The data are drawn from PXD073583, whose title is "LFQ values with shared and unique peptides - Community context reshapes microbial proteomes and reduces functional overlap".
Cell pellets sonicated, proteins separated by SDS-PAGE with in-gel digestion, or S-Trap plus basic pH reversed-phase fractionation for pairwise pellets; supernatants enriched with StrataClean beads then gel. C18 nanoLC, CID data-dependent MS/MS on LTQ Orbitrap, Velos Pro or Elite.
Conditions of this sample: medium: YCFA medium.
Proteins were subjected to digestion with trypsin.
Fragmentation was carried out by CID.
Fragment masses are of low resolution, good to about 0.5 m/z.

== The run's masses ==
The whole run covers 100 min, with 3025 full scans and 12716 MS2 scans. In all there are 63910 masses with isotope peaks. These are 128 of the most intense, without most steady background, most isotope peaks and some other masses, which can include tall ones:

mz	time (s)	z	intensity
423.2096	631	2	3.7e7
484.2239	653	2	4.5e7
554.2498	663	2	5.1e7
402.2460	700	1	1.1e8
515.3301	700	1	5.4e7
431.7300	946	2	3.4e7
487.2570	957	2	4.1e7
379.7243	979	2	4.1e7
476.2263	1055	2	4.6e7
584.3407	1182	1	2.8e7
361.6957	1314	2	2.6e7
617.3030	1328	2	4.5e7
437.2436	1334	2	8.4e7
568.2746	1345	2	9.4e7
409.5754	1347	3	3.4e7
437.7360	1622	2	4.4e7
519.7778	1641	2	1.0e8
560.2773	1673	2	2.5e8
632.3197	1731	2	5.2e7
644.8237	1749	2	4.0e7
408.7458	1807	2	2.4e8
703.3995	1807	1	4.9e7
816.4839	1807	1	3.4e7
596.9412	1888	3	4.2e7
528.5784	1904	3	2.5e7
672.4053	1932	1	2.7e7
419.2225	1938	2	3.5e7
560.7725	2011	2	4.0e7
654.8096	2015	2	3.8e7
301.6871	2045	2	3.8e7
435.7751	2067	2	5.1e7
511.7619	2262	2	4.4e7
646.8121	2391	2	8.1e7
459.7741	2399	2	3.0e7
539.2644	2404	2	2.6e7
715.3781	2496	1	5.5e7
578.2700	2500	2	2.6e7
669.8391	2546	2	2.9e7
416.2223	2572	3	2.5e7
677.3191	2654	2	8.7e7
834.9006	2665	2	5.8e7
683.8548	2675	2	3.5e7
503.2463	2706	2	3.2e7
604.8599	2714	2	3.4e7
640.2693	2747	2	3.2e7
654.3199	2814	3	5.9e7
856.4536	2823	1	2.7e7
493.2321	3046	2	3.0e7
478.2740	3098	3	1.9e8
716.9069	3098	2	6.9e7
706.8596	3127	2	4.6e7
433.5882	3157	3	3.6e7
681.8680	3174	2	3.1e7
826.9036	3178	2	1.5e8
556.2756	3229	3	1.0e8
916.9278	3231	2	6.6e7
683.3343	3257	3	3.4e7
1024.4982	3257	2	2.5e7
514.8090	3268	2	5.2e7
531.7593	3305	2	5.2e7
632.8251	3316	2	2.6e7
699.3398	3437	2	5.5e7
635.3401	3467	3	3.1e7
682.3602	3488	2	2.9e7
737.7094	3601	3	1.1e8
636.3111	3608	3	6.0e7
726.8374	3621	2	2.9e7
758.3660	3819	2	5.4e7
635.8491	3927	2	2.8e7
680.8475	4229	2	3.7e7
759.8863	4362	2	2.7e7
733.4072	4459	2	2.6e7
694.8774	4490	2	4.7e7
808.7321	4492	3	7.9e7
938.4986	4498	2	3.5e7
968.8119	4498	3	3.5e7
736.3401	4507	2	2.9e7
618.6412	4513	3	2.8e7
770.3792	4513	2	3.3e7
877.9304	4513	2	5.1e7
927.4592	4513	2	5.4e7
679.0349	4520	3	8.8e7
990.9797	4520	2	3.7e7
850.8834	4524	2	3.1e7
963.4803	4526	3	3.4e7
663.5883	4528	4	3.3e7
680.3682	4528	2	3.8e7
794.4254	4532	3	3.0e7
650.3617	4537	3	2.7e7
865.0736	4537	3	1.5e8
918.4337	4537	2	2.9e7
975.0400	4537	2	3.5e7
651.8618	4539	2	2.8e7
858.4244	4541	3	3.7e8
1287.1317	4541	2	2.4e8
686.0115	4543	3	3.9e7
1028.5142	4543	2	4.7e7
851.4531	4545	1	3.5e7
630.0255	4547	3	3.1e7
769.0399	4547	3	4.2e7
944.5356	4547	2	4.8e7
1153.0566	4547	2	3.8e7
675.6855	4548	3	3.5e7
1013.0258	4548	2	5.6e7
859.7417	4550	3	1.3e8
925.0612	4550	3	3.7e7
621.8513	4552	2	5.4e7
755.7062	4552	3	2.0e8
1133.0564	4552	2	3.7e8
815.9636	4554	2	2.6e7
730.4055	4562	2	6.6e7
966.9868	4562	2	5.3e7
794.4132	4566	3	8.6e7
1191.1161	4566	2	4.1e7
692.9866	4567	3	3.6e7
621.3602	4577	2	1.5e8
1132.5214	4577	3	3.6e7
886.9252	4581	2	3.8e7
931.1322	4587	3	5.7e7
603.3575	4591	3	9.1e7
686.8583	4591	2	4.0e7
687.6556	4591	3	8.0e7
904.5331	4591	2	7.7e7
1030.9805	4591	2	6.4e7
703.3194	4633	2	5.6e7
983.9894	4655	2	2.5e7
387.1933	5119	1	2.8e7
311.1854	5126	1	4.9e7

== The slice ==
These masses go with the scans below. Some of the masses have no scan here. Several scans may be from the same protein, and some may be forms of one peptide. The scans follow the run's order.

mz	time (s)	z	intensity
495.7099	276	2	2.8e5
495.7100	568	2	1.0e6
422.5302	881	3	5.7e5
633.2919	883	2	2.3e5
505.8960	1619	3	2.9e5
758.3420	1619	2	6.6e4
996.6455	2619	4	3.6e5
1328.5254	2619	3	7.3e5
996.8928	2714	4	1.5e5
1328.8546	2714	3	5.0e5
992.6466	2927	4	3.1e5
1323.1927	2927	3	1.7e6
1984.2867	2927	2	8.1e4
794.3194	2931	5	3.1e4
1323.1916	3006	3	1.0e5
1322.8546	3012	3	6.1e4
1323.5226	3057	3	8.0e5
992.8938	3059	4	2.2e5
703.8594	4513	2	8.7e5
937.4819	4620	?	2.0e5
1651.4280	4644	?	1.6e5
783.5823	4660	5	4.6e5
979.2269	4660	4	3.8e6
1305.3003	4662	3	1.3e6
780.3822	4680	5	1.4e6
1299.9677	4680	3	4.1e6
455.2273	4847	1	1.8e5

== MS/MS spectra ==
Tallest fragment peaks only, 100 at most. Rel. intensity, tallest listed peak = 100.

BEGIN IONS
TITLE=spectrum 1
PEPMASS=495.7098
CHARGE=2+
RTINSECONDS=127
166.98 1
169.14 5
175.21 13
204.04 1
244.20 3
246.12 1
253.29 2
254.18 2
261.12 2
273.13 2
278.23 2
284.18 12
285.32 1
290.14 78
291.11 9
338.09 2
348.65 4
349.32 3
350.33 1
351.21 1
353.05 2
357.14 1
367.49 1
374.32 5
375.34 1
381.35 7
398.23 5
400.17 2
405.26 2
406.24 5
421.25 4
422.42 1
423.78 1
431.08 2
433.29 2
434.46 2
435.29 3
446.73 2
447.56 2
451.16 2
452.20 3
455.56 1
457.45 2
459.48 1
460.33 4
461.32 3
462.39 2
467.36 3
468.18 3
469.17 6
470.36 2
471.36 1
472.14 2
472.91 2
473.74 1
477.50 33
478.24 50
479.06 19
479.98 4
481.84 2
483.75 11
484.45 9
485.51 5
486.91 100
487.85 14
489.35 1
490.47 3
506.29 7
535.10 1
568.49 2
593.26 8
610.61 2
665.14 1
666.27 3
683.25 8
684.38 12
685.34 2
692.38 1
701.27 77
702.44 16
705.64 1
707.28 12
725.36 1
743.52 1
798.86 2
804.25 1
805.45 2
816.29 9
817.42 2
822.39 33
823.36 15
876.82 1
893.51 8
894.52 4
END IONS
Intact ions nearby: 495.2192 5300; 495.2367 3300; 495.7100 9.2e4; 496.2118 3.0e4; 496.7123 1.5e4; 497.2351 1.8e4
Matches:
- PADNSTDDR (prob. 99%)
Assigned peaks: 169.14 b2 | 175.21 y1 | 284.18 b3 | 290.14 y2 | 398.23 b4 | 467.36 b5-H2O | 486.91 precursor-H2O²⁺ | 506.29 y4 | 593.26 y5 | 683.25 b7-H2O | 684.38 b7-NH3 | 685.34 b7-NH3 iso1 | 701.27 b7 | 702.44 b7 iso1 | 707.28 y6 | 816.29 b8 | 817.42 b8 iso1 | 822.39 y7 | 823.36 y7 iso1 | 893.51 y8 | 894.52 y8 iso1

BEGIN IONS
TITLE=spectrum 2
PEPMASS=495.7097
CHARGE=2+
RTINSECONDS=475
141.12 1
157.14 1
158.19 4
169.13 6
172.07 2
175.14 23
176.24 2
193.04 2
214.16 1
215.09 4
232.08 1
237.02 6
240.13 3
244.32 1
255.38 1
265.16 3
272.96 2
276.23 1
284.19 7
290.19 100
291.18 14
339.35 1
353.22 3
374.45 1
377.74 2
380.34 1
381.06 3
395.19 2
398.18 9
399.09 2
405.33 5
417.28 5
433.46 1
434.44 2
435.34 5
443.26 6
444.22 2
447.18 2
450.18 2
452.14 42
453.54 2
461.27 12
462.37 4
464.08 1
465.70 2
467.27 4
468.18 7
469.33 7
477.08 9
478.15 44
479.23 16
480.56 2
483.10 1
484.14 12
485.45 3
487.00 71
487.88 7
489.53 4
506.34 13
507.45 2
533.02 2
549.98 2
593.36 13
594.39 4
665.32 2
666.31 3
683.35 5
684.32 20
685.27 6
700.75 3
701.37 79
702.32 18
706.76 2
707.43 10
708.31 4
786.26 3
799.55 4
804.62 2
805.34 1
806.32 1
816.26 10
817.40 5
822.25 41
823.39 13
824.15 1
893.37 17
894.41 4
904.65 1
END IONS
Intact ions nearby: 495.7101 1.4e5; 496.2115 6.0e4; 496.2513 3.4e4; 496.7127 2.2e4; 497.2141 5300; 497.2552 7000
The same precursor as scan 1, but 6 min later. The peaks in common include scan 1's b8, y1, y2, y4, y5, y6, y7 and y8.
Matches:
- PADNSTDDR (prob. 99%)
Assigned peaks: 158.19 y1-NH3 | 169.13 b2 | 175.14 y1 | 284.19 b3 | 290.19 y2 | 398.18 b4 | 399.09 b4 iso1 | 405.33 y3 | 467.27 b5-H2O | 468.18 b5-NH3 | 487.00 precursor-H2O²⁺ | 506.34 y4 | 507.45 y4 iso1 | 593.36 y5 | 594.39 y5 iso1 | 683.35 b7-H2O | 684.32 b7-NH3 | 685.27 b7-NH3 iso1 | 701.37 b7 | 702.32 b7 iso1 | 707.43 y6 | 708.31 y6 iso1 | 816.26 b8 | 817.40 b8 iso1 | 822.25 y7 | 823.39 y7 iso1 | 893.37 y8 | 894.41 y8 iso1

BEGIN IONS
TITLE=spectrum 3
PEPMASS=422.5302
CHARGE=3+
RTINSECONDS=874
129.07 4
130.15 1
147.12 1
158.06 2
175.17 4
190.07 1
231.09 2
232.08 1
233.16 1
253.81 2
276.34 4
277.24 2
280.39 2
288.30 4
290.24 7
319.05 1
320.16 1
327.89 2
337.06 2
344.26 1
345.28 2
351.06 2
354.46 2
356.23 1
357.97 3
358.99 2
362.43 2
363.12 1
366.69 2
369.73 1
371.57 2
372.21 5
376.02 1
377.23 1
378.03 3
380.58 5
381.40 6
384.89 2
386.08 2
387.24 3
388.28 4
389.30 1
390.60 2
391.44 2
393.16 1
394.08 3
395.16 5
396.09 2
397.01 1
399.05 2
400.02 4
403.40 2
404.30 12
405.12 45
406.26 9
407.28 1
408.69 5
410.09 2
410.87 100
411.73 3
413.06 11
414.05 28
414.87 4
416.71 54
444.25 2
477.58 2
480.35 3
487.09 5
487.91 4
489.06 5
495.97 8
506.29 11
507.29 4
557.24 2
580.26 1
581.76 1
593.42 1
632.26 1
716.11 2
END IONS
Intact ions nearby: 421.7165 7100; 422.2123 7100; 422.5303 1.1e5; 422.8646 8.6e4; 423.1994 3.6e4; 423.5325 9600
Compared with scan 1, this peptide measures about 275.16 Da heavier. The peaks in common include scan 1's y1, y2 and y4.
Matches:
- FKPADNSTDDR (prob. 99%)
Assigned peaks: 175.17 y1 | 276.34 b2 | 280.39 b5²⁺ | 290.24 y2 | 387.24 y3-H2O | 405.12 y3 | 406.26 y3 iso1 | 416.71 precursor-H2O³⁺ | 506.29 y4 | 507.29 y4 iso1

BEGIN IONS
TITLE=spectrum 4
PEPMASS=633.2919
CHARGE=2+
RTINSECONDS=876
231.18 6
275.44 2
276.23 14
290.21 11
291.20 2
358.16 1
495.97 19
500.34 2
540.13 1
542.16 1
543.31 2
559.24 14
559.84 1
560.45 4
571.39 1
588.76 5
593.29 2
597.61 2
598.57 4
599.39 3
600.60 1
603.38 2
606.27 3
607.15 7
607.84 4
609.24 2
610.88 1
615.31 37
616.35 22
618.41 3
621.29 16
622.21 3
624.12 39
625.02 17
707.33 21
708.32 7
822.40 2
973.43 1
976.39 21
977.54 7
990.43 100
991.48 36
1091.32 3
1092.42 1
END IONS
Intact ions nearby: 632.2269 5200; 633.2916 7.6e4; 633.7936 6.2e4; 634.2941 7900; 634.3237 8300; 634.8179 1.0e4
Relative to scan 1, the neutral mass is about 275.16 Da heavier. Shared peaks include scan 1's y2 and y6. Shifted by that mass: scan 1's b3 to 559.24 (b5 here), b7 to 976.39 (b9 here).
Matches:
- FKPADNSTDDR (prob. 99%)
Assigned peaks: 276.23 b2 | 290.21 y2 | 495.97 y9²⁺ | 559.24 b5 | 624.12 precursor-H2O²⁺ | 707.33 y6 | 708.32 y6 iso1 | 976.39 b9 | 977.54 b9 iso1 | 990.43 y9 | 991.48 y9 iso1

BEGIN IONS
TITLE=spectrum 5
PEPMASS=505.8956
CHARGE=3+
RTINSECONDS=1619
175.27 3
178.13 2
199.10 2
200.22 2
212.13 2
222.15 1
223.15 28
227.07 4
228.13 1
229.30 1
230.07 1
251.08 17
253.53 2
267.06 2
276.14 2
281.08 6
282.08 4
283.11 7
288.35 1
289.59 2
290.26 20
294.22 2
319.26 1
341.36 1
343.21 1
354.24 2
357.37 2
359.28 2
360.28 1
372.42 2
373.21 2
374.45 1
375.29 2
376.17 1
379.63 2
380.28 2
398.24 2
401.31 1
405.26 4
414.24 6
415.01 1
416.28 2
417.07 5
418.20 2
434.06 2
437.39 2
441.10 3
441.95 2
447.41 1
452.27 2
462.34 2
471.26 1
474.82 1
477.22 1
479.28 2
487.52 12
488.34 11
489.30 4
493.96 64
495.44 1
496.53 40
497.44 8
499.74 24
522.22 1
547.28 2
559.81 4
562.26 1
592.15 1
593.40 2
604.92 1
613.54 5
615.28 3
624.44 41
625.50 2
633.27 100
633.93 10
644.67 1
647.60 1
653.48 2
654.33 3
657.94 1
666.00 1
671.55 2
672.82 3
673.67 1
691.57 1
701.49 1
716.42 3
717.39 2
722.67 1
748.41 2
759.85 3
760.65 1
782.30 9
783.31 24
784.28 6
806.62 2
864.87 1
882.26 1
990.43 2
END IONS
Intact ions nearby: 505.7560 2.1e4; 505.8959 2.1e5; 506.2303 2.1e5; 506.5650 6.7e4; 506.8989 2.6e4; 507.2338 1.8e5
Relative to scan 1, the neutral mass is about 525.26 Da heavier. The peaks in common include that scan's y1, y2 and y5.
Matches:
- SYFKPADNSTDDR (prob. 99%)
Assigned peaks: 175.27 y1 | 223.15 a2 | 251.08 b2 | 290.26 y2 | 354.24 y6²⁺ | 398.24 b3 | 462.34 b8²⁺ | 559.81 y10²⁺ | 593.40 y5 | 624.44 y11-H2O²⁺ | 633.27 y11²⁺ | 671.55 b12²⁺ | 990.43 y9

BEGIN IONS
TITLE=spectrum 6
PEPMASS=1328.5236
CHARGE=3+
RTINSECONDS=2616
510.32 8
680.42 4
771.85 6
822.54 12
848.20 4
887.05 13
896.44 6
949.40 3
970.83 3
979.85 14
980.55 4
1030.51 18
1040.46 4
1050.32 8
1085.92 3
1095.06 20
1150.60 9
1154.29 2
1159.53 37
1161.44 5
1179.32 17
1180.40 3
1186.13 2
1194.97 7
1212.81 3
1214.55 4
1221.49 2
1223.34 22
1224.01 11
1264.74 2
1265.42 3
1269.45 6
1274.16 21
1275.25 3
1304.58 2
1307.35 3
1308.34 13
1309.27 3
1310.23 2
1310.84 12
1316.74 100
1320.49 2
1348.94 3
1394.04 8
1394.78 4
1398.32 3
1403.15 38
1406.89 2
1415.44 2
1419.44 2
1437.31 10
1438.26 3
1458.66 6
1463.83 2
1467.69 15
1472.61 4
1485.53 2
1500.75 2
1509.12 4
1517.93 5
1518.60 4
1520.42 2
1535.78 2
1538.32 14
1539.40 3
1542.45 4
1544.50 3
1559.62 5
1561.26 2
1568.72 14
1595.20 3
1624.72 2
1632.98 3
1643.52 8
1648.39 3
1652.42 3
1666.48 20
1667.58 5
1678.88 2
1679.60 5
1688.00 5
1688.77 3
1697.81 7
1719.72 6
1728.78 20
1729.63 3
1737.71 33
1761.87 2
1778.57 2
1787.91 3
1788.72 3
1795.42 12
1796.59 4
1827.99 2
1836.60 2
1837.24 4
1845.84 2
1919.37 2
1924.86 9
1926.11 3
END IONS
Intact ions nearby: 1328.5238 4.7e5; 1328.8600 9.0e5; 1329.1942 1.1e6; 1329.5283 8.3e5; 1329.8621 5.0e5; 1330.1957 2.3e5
Matches:
- EETTEEETTEEETGAEETGEETGSEDNGSSEAVTDM[Oxidation]K (prob. 99%)
Assigned peaks: 510.32 y4 | 822.54 y16²⁺ | 848.20 b7 | 887.05 y17²⁺ | 896.44 y8 | 949.40 b8 | 979.85 y19²⁺ | 1030.51 y20²⁺ | 1040.46 y10 | 1050.32 b9 | 1095.06 y21²⁺ | 1150.60 y22-H2O²⁺ | 1154.29 y11 | 1159.53 y22²⁺ | 1179.32 b10 | 1180.40 b10 iso1 | 1194.97 y23²⁺ | 1221.49 b22²⁺ | 1223.34 y24²⁺ | 1269.45 y12 | 1274.16 y25²⁺ | 1308.34 b11 | 1309.27 b11 iso1 | 1398.32 y13 | 1403.15 y27²⁺ | 1415.44 b26²⁺ | 1437.31 b12 | 1438.26 b12 iso1 | 1467.69 y28²⁺ | 1472.61 b27²⁺ | 1485.53 y14 | 1517.93 y29²⁺ | 1538.32 b13 | 1539.40 b13 iso1 | 1542.45 y15 | 1544.50 b29²⁺ | 1568.72 y30²⁺ | 1632.98 y31²⁺ | 1666.48 b15 | 1667.58 b15 iso1 | 1688.00 b32²⁺ | 1697.81 y32²⁺ | 1728.78 b33-H2O²⁺ | 1737.71 b33²⁺ | 1795.42 b16 | 1796.59 b16 iso1

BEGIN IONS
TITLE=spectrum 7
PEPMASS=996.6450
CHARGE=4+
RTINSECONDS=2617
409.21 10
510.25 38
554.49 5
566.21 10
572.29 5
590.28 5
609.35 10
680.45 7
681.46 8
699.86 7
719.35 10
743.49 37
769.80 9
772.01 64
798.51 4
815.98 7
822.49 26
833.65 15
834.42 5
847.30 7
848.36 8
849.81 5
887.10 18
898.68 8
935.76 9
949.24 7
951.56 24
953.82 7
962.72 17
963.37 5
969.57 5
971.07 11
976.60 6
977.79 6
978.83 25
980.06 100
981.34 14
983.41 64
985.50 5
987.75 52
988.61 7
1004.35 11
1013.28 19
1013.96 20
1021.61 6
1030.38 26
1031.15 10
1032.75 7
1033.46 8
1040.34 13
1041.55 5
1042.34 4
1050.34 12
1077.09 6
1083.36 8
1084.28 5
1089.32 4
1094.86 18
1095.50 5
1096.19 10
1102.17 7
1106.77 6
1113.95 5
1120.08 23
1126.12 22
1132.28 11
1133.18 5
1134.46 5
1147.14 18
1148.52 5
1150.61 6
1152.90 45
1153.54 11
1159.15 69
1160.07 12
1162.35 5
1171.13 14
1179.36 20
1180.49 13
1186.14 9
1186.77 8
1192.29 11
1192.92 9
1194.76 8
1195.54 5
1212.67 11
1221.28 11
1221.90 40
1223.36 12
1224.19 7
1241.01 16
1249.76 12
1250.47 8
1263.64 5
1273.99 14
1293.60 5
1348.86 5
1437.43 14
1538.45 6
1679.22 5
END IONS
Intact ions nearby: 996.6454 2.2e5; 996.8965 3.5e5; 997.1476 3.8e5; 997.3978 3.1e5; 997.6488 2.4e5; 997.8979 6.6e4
The same neutral mass as scan 6, at another charge and at about the same time. The peaks in common include that scan's y17²⁺, y19²⁺, y20²⁺, y21²⁺, y22²⁺, y23²⁺, y24²⁺ and y25²⁺.
Matches:
- EETTEEETTEEETGAEETGEETGSEDNGSSEAVTDM[Oxidation]K (prob. 99%)
Assigned peaks: 409.21 y3 | 510.25 y4 | 572.29 b5-H2O | 590.28 b5 | 609.35 y5 | 680.45 y6 | 699.86 y13²⁺ | 719.35 b6 or b12²⁺ | 743.49 y14²⁺ | 772.01 y15²⁺ | 822.49 y16²⁺ | 848.36 b7 | 887.10 y17²⁺ | 949.24 b8 | 951.56 y18²⁺ | 971.07 y19-H2O²⁺ | 980.06 y19²⁺ | 983.41 y9 | 1004.35 b18-H2O²⁺ | 1013.28 b18²⁺ | 1030.38 y20²⁺ | 1040.34 y10 | 1050.34 b9 | 1094.86 y21²⁺ | 1159.15 y22²⁺ | 1171.13 b21²⁺ | 1179.36 b10 | 1180.49 b10 iso1 | 1186.14 y23-H2O²⁺ | 1194.76 y23²⁺ | 1212.67 b22-H2O²⁺ | 1221.90 b22²⁺ | 1223.36 y24²⁺ | 1241.01 b23-H2O²⁺ | 1273.99 y25²⁺ | 1293.60 b24²⁺ | 1437.43 b12 | 1538.45 b13 | 1679.22 b32-H2O²⁺

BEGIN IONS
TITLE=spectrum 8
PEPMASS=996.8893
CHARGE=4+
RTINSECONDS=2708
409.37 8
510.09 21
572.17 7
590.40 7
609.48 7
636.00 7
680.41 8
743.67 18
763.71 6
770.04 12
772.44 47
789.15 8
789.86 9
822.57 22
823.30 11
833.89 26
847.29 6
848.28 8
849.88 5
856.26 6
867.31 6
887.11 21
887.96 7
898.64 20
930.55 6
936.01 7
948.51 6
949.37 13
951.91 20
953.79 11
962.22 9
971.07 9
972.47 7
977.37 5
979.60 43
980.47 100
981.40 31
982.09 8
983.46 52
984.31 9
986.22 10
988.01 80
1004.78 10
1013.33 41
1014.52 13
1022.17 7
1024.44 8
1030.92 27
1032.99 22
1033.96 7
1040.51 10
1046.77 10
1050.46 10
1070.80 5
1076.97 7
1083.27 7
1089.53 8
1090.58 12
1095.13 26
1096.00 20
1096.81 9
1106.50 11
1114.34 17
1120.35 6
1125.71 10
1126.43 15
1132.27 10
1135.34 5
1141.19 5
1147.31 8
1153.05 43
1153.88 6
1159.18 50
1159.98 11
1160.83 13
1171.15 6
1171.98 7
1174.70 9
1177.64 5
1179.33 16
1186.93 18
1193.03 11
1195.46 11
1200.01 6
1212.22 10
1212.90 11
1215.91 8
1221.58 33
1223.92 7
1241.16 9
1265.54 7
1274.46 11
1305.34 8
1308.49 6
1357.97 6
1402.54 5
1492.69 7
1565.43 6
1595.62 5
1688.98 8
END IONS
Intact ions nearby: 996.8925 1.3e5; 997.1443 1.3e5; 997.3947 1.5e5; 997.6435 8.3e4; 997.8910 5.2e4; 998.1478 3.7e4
Relative to scan 7, the neutral mass is about 0.98 Da heavier. Recurring here: scan 7's y6, y9, y10, y14²⁺, y15²⁺, y18²⁺, y19²⁺ and y25²⁺.
Matches:
- EETTEEETTEEETGAEETGEETGSEDN[Deamidated]GSSEAVTDM[Oxidation]K (prob. 90%)
Assigned peaks: 510.09 y4 | 572.17 b5-H2O | 680.41 y6 | 743.67 y14²⁺ | 772.44 y15²⁺ | 848.28 b7 | 949.37 b8 | 951.91 y18²⁺ | 980.47 y19²⁺ | 983.46 y9 | 984.31 y9 iso1 | 1013.33 b18²⁺ | 1030.92 y20²⁺ | 1032.99 b19-H2O²⁺ | 1040.51 y10 | 1050.46 b9 | 1106.50 b20²⁺ | 1171.15 b21²⁺ | 1179.33 b10 | 1195.46 y23²⁺ | 1221.58 b22²⁺ | 1223.92 y24²⁺ | 1241.16 b23-H2O²⁺ | 1274.46 y25²⁺ | 1308.49 b11 | 1357.97 b25²⁺ | 1595.62 b14 | 1688.98 b32²⁺ or y32-H2O²⁺

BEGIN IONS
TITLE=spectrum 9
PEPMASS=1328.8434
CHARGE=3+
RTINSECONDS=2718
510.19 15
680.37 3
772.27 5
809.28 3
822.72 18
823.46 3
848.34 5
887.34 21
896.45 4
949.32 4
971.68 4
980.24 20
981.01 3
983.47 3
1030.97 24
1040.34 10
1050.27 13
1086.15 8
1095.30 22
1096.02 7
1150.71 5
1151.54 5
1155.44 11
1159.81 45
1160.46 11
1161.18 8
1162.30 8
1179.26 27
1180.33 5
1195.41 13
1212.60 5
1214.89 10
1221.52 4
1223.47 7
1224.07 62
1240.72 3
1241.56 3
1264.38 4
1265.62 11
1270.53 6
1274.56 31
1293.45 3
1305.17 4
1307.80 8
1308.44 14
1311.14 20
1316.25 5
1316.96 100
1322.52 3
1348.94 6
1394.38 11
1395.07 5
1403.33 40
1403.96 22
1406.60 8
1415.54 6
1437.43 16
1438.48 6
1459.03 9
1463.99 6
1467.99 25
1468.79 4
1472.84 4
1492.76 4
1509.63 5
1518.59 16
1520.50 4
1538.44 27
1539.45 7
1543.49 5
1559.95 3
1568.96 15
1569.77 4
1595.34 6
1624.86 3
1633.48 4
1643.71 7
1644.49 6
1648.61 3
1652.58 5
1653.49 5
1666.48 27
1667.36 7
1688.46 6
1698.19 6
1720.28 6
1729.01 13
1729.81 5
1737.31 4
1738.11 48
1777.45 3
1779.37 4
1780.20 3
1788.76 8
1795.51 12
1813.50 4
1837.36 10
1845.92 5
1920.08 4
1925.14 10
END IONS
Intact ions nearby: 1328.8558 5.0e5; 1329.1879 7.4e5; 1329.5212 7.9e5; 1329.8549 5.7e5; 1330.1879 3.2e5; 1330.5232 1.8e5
The same neutral mass as scan 8, at another charge and at about the same time. Recurring here: scan 8's y4, y10, y15²⁺, y19²⁺, y20²⁺, y23²⁺, y24²⁺ and y25²⁺.
Matches:
- EETTEEETTEEETGAEETGEETGSEDN[Deamidated]GSSEAVTDM[Oxidation]K (prob. 98%)
Assigned peaks: 510.19 y4 | 772.27 y15²⁺ | 809.28 y7 | 822.72 y16²⁺ | 848.34 b7 | 887.34 y17²⁺ | 949.32 b8 | 980.24 y19²⁺ | 1030.97 y20²⁺ | 1040.34 y10 | 1050.27 b9 | 1095.30 y21²⁺ | 1155.44 y11 | 1159.81 y22²⁺ | 1179.26 b10 | 1180.33 b10 iso1 | 1195.41 y23²⁺ | 1214.89 y24-H2O²⁺ | 1221.52 b22²⁺ | 1224.07 y24²⁺ | 1270.53 y12 | 1274.56 y25²⁺ | 1293.45 b24²⁺ | 1308.44 b11 | 1394.38 y27-H2O²⁺ | 1403.33 y27²⁺ | 1415.54 b26²⁺ | 1437.43 b12 | 1438.48 b12 iso1 | 1459.03 y28-H2O²⁺ | 1467.99 y28²⁺ | 1518.59 y29²⁺ | 1520.50 b13-H2O | 1538.44 b13 | 1539.45 b13 iso1 | 1543.49 y15 | 1568.96 y30²⁺ | 1633.48 y31²⁺ | 1648.61 b15-H2O | 1666.48 b15 | 1667.36 b15 iso1 | 1688.46 b32²⁺ | 1698.19 y32²⁺ | 1729.01 b33-H2O²⁺ | 1738.11 b33²⁺ | 1788.76 b34²⁺ | 1795.51 b16 | 1837.36 b35-H2O²⁺

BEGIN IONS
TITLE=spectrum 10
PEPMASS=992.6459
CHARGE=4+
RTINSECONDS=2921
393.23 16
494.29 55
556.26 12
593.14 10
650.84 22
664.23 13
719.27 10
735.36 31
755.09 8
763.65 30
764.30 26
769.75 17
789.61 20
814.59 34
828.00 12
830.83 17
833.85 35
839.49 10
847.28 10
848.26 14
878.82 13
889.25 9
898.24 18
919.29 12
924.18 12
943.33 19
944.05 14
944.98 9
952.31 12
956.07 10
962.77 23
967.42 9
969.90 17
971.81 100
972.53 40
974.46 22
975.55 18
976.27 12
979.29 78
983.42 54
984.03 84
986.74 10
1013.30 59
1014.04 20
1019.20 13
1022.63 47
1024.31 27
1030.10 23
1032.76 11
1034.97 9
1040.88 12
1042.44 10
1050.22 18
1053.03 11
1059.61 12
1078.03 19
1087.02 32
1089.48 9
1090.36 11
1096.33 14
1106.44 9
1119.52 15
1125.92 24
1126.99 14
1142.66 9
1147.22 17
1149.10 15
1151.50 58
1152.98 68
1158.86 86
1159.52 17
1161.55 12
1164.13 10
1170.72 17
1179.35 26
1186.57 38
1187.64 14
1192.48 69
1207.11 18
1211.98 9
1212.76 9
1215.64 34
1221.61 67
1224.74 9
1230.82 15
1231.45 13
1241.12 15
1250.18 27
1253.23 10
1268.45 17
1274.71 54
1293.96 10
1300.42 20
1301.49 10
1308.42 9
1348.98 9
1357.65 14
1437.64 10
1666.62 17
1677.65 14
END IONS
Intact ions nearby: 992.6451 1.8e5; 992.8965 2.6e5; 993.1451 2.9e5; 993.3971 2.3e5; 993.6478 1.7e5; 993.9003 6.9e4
Relative to scan 6, the neutral mass is about 15.99 Da lighter. Shared peaks include scan 6's b7, b9, b10, b11, b12, b15 and b22²⁺. Shifted by that mass, divided by the ion's charge: that scan's y4 to 494.29, y10 to 1024.31, y17²⁺ to 878.82, y19²⁺ to 971.81, y20²⁺ to 1022.63.
Matches:
- EETTEEETTEEETGAEETGEETGSEDNGSSEAVTDMK (prob. 99%)
Assigned peaks: 393.23 y3 | 494.29 y4 | 593.14 y5 | 664.23 y6 | 719.27 b6 | 735.36 y14²⁺ | 763.65 y15²⁺ | 848.26 b7 | 878.82 y17²⁺ | 943.33 y18²⁺ | 967.42 y9 | 971.81 y19²⁺ | 1013.30 b18²⁺ | 1022.63 y20²⁺ | 1024.31 y10 | 1050.22 b9 | 1087.02 y21²⁺ | 1106.44 b20²⁺ | 1151.50 y22²⁺ | 1179.35 b10 | 1215.64 y24²⁺ | 1221.61 b22²⁺ | 1241.12 b23-H2O²⁺ | 1250.18 b23²⁺ | 1308.42 b11 | 1437.64 b12 | 1666.62 b15

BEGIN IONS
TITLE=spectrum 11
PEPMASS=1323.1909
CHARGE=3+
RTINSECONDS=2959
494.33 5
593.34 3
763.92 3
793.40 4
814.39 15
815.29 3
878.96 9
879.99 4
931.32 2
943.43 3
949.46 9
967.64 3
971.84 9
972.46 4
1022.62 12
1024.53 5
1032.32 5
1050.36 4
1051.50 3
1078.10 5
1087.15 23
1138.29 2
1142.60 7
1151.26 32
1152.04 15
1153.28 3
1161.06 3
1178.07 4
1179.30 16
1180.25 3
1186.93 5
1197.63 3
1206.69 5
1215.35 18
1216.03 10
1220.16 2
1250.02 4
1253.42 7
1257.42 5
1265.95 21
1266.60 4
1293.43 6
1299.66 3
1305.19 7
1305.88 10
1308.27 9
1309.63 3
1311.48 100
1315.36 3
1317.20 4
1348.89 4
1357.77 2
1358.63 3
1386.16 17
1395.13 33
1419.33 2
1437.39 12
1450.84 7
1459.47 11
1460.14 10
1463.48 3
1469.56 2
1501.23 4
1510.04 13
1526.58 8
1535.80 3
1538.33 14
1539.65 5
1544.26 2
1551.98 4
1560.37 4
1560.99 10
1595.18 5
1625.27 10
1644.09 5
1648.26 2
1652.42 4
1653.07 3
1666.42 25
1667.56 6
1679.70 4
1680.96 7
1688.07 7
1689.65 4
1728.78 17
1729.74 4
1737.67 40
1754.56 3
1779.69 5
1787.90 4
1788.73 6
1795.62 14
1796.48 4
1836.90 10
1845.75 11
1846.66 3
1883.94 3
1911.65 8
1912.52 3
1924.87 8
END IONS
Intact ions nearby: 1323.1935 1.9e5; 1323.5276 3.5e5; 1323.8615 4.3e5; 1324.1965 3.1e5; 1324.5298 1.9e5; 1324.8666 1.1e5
The same neutral mass as scan 10, in a different charge state. Recurring here: scan 10's y5, y17²⁺, y18²⁺, y19²⁺, y20²⁺, y21²⁺, y22²⁺ and y24²⁺.
Matches:
- EETTEEETTEEETGAEETGEETGSEDNGSSEAVTDMK (prob. 99%)
Assigned peaks: 593.34 y5 | 793.40 y7 | 814.39 y16²⁺ | 878.96 y17²⁺ | 943.43 y18²⁺ | 949.46 b8 or y9-H2O | 971.84 y19²⁺ | 1022.62 y20²⁺ | 1032.32 b9-H2O | 1050.36 b9 | 1051.50 b9 iso1 | 1087.15 y21²⁺ | 1138.29 y11 | 1151.26 y22²⁺ | 1179.30 b10 | 1180.25 b10 iso1 | 1186.93 y23²⁺ | 1215.35 y24²⁺ | 1250.02 b23²⁺ | 1253.42 y12 | 1265.95 y25²⁺ | 1293.43 b24²⁺ | 1308.27 b11 | 1386.16 y27-H2O²⁺ | 1395.13 y27²⁺ | 1437.39 b12 | 1459.47 y28²⁺ | 1469.56 y14 | 1510.04 y29²⁺ | 1526.58 y15 | 1538.33 b13 | 1560.99 y30²⁺ | 1625.27 y31²⁺ | 1666.42 b15 | 1667.56 b15 iso1 | 1688.07 b32²⁺ | 1689.65 y32²⁺ | 1728.78 b33-H2O²⁺ | 1737.67 b33²⁺ | 1795.62 b16 | 1796.48 b16 iso1 | 1836.90 b35-H2O²⁺ | 1845.75 b35²⁺

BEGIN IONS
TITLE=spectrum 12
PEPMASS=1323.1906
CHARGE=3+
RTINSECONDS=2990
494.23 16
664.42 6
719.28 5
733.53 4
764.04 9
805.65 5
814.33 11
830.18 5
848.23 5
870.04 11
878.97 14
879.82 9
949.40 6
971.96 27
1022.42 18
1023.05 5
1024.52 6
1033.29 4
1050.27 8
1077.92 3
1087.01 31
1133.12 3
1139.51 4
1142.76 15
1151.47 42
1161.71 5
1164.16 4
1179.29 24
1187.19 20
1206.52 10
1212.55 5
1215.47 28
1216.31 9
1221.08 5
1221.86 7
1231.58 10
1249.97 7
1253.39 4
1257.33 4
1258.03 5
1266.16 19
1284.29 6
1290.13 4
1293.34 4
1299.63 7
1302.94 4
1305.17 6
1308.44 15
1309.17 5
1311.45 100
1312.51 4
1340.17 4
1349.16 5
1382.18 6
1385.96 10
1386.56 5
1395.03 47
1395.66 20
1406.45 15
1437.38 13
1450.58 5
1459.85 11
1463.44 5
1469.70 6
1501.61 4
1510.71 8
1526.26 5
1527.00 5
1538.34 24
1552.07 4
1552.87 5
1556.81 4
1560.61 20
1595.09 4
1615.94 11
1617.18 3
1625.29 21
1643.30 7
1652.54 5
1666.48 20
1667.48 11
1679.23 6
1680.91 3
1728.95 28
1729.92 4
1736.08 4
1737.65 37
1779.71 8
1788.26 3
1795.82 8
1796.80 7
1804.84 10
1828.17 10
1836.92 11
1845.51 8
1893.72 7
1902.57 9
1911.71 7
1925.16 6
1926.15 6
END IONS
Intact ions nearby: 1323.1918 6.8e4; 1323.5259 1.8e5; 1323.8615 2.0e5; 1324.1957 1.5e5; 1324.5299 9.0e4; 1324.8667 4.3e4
Same precursor as scan 11. Shared peaks include scan 11's y22²⁺, y23²⁺, y24²⁺, y25²⁺, y27²⁺, y28²⁺, y30²⁺ and y31²⁺.
Matches:
- EETTEEETTEEETGAEETGEETGSEDNGSSEAVTDMK (prob. 99%)
Assigned peaks: 494.23 y4 | 764.04 y15²⁺ | 814.33 y16²⁺ | 830.18 b7-H2O | 848.23 b7 | 878.97 y17²⁺ | 971.96 y19²⁺ | 1022.42 y20²⁺ | 1024.52 y10 | 1050.27 b9 | 1087.01 y21²⁺ | 1151.47 y22²⁺ | 1179.29 b10 | 1187.19 y23²⁺ | 1206.52 y24-H2O²⁺ | 1215.47 y24²⁺ | 1249.97 b23²⁺ | 1253.39 y12 | 1266.16 y25²⁺ | 1293.34 b24²⁺ | 1308.44 b11 | 1385.96 y27-H2O²⁺ | 1395.03 y27²⁺ | 1406.45 b26-H2O²⁺ | 1437.38 b12 | 1459.85 y28²⁺ | 1538.34 b13 | 1560.61 y30²⁺ | 1625.29 y31²⁺ | 1652.54 b31²⁺ | 1666.48 b15 | 1667.48 b15 iso1 | 1737.65 b33²⁺ | 1788.26 b34²⁺ | 1804.84 y34²⁺ | 1845.51 b35²⁺

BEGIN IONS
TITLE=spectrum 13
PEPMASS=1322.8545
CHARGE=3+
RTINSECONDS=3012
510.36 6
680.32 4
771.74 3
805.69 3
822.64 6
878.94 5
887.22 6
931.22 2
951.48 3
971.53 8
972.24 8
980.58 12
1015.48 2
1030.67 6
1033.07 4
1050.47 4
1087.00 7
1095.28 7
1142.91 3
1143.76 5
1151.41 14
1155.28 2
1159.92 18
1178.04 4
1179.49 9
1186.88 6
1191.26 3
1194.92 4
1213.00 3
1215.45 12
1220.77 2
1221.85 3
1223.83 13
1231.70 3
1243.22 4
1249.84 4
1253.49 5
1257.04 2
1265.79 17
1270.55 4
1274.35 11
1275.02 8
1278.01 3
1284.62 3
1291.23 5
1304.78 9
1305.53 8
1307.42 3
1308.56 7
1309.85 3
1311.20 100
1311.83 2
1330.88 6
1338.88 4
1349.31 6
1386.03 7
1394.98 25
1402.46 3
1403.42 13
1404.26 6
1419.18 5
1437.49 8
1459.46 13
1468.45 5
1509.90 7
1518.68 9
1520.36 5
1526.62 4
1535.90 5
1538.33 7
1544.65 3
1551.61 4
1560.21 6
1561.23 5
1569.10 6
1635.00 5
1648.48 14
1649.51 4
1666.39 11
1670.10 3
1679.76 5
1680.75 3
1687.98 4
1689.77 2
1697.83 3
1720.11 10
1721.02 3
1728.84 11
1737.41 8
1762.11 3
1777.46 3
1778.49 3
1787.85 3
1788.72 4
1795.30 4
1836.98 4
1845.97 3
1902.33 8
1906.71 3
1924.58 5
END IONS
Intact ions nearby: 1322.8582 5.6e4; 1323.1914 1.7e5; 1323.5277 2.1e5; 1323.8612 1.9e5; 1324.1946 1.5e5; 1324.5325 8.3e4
Matches: unassigned

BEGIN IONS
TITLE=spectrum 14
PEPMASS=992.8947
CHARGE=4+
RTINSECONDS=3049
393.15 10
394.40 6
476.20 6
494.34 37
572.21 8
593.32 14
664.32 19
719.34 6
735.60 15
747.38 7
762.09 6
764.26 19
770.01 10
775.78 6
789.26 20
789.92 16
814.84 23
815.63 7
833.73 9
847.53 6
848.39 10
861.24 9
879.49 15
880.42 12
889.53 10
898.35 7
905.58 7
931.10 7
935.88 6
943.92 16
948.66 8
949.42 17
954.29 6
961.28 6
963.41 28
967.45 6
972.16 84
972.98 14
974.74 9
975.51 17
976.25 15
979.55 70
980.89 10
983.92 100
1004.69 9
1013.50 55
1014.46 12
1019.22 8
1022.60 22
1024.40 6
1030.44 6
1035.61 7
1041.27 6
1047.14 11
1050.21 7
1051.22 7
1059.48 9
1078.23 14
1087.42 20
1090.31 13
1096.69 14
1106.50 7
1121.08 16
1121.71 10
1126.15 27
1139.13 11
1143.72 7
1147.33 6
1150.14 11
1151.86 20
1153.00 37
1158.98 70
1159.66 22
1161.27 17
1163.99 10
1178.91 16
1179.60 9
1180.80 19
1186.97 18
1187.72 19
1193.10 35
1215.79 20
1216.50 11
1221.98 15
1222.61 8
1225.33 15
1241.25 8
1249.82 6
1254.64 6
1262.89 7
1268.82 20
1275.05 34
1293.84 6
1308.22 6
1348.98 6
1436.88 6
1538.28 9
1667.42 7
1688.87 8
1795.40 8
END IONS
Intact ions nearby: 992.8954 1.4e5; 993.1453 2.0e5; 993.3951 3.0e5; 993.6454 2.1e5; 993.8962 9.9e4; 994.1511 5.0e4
Relative to scan 10, the neutral mass is about 1.00 Da heavier. Recurring here: that scan's y4, y5, y6, y9, y10, y19²⁺, y21²⁺ and y22²⁺.
Matches:
- EETTEEETTEEETGAEETGEETGSEDN[Deamidated]GSSEAVTDMK (prob. 95%)
Assigned peaks: 393.15 y3 | 476.20 y4-H2O | 494.34 y4 | 572.21 b5-H2O | 593.32 y5 | 664.32 y6 | 719.34 b6 | 814.84 y16²⁺ | 848.39 b7 | 879.49 y17²⁺ | 943.92 y18²⁺ | 949.42 b8 | 967.45 y9 | 972.16 y19²⁺ | 1004.69 b18-H2O²⁺ | 1013.50 b18²⁺ | 1024.40 y10 | 1087.42 y21²⁺ | 1106.50 b20²⁺ | 1151.86 y22²⁺ | 1179.60 b10 | 1187.72 y23²⁺ | 1241.25 b23-H2O²⁺ | 1254.64 y12 | 1293.84 b24²⁺ | 1348.98 b25-H2O²⁺ | 1688.87 b32²⁺

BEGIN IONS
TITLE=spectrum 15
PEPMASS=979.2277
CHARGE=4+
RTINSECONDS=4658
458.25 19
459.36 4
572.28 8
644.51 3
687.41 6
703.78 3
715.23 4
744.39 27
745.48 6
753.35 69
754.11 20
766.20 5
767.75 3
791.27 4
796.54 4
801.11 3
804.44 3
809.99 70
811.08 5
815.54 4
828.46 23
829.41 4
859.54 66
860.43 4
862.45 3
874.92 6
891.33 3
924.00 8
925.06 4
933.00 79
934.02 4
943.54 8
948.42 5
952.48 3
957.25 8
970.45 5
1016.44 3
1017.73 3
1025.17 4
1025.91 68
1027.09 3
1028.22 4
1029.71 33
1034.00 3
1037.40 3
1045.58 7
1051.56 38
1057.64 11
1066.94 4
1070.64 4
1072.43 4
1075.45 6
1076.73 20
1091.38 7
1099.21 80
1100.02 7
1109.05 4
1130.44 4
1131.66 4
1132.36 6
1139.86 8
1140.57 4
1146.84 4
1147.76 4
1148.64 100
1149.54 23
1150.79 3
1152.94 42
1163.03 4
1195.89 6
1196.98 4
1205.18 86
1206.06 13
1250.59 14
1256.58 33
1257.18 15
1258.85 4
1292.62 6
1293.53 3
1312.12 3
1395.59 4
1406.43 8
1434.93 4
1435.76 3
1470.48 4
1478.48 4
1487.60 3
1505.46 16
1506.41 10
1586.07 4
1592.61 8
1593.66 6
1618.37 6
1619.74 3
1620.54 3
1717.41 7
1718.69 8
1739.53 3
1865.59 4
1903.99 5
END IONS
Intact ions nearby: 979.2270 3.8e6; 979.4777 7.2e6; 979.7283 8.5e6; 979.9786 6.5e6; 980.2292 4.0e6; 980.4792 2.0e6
Matches:
- VSSIEQAIDEGYNVIVM[Oxidation]PGYAFAEAVVETAGDNPDVK (prob. 99%)
Assigned peaks: 458.25 y4 | 459.36 y4 iso1 | 572.28 y5 | 644.51 b6 | 715.23 b7 | 744.39 y7 | 745.48 y7 iso1 | 753.35 b14²⁺ | 809.99 b15²⁺ | 815.54 y8 | 828.46 b8 | 829.41 b8 iso1 | 859.54 b16²⁺ | 933.00 b17²⁺ | 943.54 b9 | 948.42 y18²⁺ | 1025.91 y20²⁺ | 1045.58 y10 | 1072.43 b10 | 1099.21 y21²⁺ | 1148.64 y22²⁺ | 1205.18 y23²⁺ | 1292.62 b12 | 1293.53 b12 iso1 | 1505.46 b14 | 1506.41 b14 iso1

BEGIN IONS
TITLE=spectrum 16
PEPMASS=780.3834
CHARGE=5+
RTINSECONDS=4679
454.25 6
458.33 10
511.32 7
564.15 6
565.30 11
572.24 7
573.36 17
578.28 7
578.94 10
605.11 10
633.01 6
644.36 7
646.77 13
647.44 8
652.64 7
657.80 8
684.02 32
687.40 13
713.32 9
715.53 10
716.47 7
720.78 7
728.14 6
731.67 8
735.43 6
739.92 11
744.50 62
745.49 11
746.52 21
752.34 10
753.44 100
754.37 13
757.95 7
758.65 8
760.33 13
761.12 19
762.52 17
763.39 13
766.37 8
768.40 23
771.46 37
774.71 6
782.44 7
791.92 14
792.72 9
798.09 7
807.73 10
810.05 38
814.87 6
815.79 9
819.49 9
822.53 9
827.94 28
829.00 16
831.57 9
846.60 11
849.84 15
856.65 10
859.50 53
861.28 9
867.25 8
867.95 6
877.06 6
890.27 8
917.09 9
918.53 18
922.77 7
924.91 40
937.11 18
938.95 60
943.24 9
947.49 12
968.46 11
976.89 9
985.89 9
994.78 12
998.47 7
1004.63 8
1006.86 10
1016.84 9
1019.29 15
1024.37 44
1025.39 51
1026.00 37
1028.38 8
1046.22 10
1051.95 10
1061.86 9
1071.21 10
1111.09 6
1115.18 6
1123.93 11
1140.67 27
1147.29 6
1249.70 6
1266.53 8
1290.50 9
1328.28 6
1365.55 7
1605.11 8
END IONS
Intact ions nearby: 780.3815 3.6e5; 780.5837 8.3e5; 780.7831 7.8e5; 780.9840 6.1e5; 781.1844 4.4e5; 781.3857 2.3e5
Against scan 15, this peptide measures about 16.00 Da lighter. Shared peaks include scan 15's b6, b7, b14²⁺, b15²⁺, b16²⁺, y4, y5 and y7. Shifted by that mass, divided by the ion's charge: that scan's b17²⁺ to 924.91, y22²⁺ to 1140.67.
Matches:
- VSSIEQAIDEGYNVIVMPGYAFAEAVVETAGDNPDVK (prob. 90%)
Assigned peaks: 458.33 y4 | 572.24 y5 | 644.36 b6 | 657.80 y13²⁺ | 687.40 y6 | 715.53 b7 | 744.50 y7 | 745.49 y7 iso1 | 753.44 b14²⁺ | 757.95 y15²⁺ | 810.05 b15²⁺ | 831.57 y16²⁺ | 859.50 b16²⁺ | 924.91 b17²⁺ | 976.89 y19²⁺ | 1025.39 y20²⁺ | 1028.38 y10-NH3 | 1140.67 y22²⁺ | 1328.28 b25²⁺

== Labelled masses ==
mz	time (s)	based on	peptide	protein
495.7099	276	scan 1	PADNSTDDR	Basic membrane protein A (A0A1M5T516)
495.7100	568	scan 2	PADNSTDDR	Basic membrane protein A (A0A1M5T516)
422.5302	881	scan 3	FKPADNSTDDR	Basic membrane protein A (A0A1M5T516)
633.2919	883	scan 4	FKPADNSTDDR	Basic membrane protein A (A0A1M5T516)
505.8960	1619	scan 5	SYFKPADNSTDDR	Basic membrane protein A (A0A1M5T516)
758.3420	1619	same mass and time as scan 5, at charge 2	SYFKPADNSTDDR	Basic membrane protein A (A0A1M5T516)
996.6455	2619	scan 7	EETTEEETTEEETGAEETGEETGSEDNGSSEAVTDM[Oxidation]K	Basic membrane protein A (A0A1M5T516)
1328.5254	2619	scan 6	EETTEEETTEEETGAEETGEETGSEDNGSSEAVTDM[Oxidation]K	Basic membrane protein A (A0A1M5T516)
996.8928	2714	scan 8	EETTEEETTEEETGAEETGEETGSEDN[Deamidated]GSSEAVTDM[Oxidation]K	Basic membrane protein A (A0A1M5T516)
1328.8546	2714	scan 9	EETTEEETTEEETGAEETGEETGSEDN[Deamidated]GSSEAVTDM[Oxidation]K	Basic membrane protein A (A0A1M5T516)
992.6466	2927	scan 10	EETTEEETTEEETGAEETGEETGSEDNGSSEAVTDMK	Basic membrane protein A (A0A1M5T516)
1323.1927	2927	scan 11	EETTEEETTEEETGAEETGEETGSEDNGSSEAVTDMK	Basic membrane protein A (A0A1M5T516)
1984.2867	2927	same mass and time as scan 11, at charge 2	EETTEEETTEEETGAEETGEETGSEDNGSSEAVTDMK	Basic membrane protein A (A0A1M5T516)
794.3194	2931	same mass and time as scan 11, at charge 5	EETTEEETTEEETGAEETGEETGSEDNGSSEAVTDMK	Basic membrane protein A (A0A1M5T516)
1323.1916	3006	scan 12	EETTEEETTEEETGAEETGEETGSEDNGSSEAVTDMK	Basic membrane protein A (A0A1M5T516)
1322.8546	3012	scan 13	no label	-
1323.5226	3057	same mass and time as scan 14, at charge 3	EETTEEETTEEETGAEETGEETGSEDN[Deamidated]GSSEAVTDMK	Basic membrane protein A (A0A1M5T516)
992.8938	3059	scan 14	EETTEEETTEEETGAEETGEETGSEDN[Deamidated]GSSEAVTDMK	Basic membrane protein A (A0A1M5T516)
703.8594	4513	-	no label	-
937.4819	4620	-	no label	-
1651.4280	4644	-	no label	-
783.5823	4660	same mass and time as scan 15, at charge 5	VSSIEQAIDEGYNVIVM[Oxidation]PGYAFAEAVVETAGDNPDVK	Basic membrane protein A (A0A1M5T516)
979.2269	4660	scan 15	VSSIEQAIDEGYNVIVM[Oxidation]PGYAFAEAVVETAGDNPDVK	Basic membrane protein A (A0A1M5T516)
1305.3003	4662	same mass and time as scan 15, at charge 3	VSSIEQAIDEGYNVIVM[Oxidation]PGYAFAEAVVETAGDNPDVK	Basic membrane protein A (A0A1M5T516)
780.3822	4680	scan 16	VSSIEQAIDEGYNVIVMPGYAFAEAVVETAGDNPDVK	Basic membrane protein A (A0A1M5T516)
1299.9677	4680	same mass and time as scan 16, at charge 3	VSSIEQAIDEGYNVIVMPGYAFAEAVVETAGDNPDVK	Basic membrane protein A (A0A1M5T516)
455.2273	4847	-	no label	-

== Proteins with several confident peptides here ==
- Scans 1, 2, 3, 4, 5, 6, 7, 8, 9, 10, 11, 12, 14, 15 and 16: 5 peptides of Basic membrane protein A (SAMN02745229_00491, A0A1M5T516, Butyrivibrio fibrisolvens). These scans cover residues 40-76 and 111-160 of its 422 residues.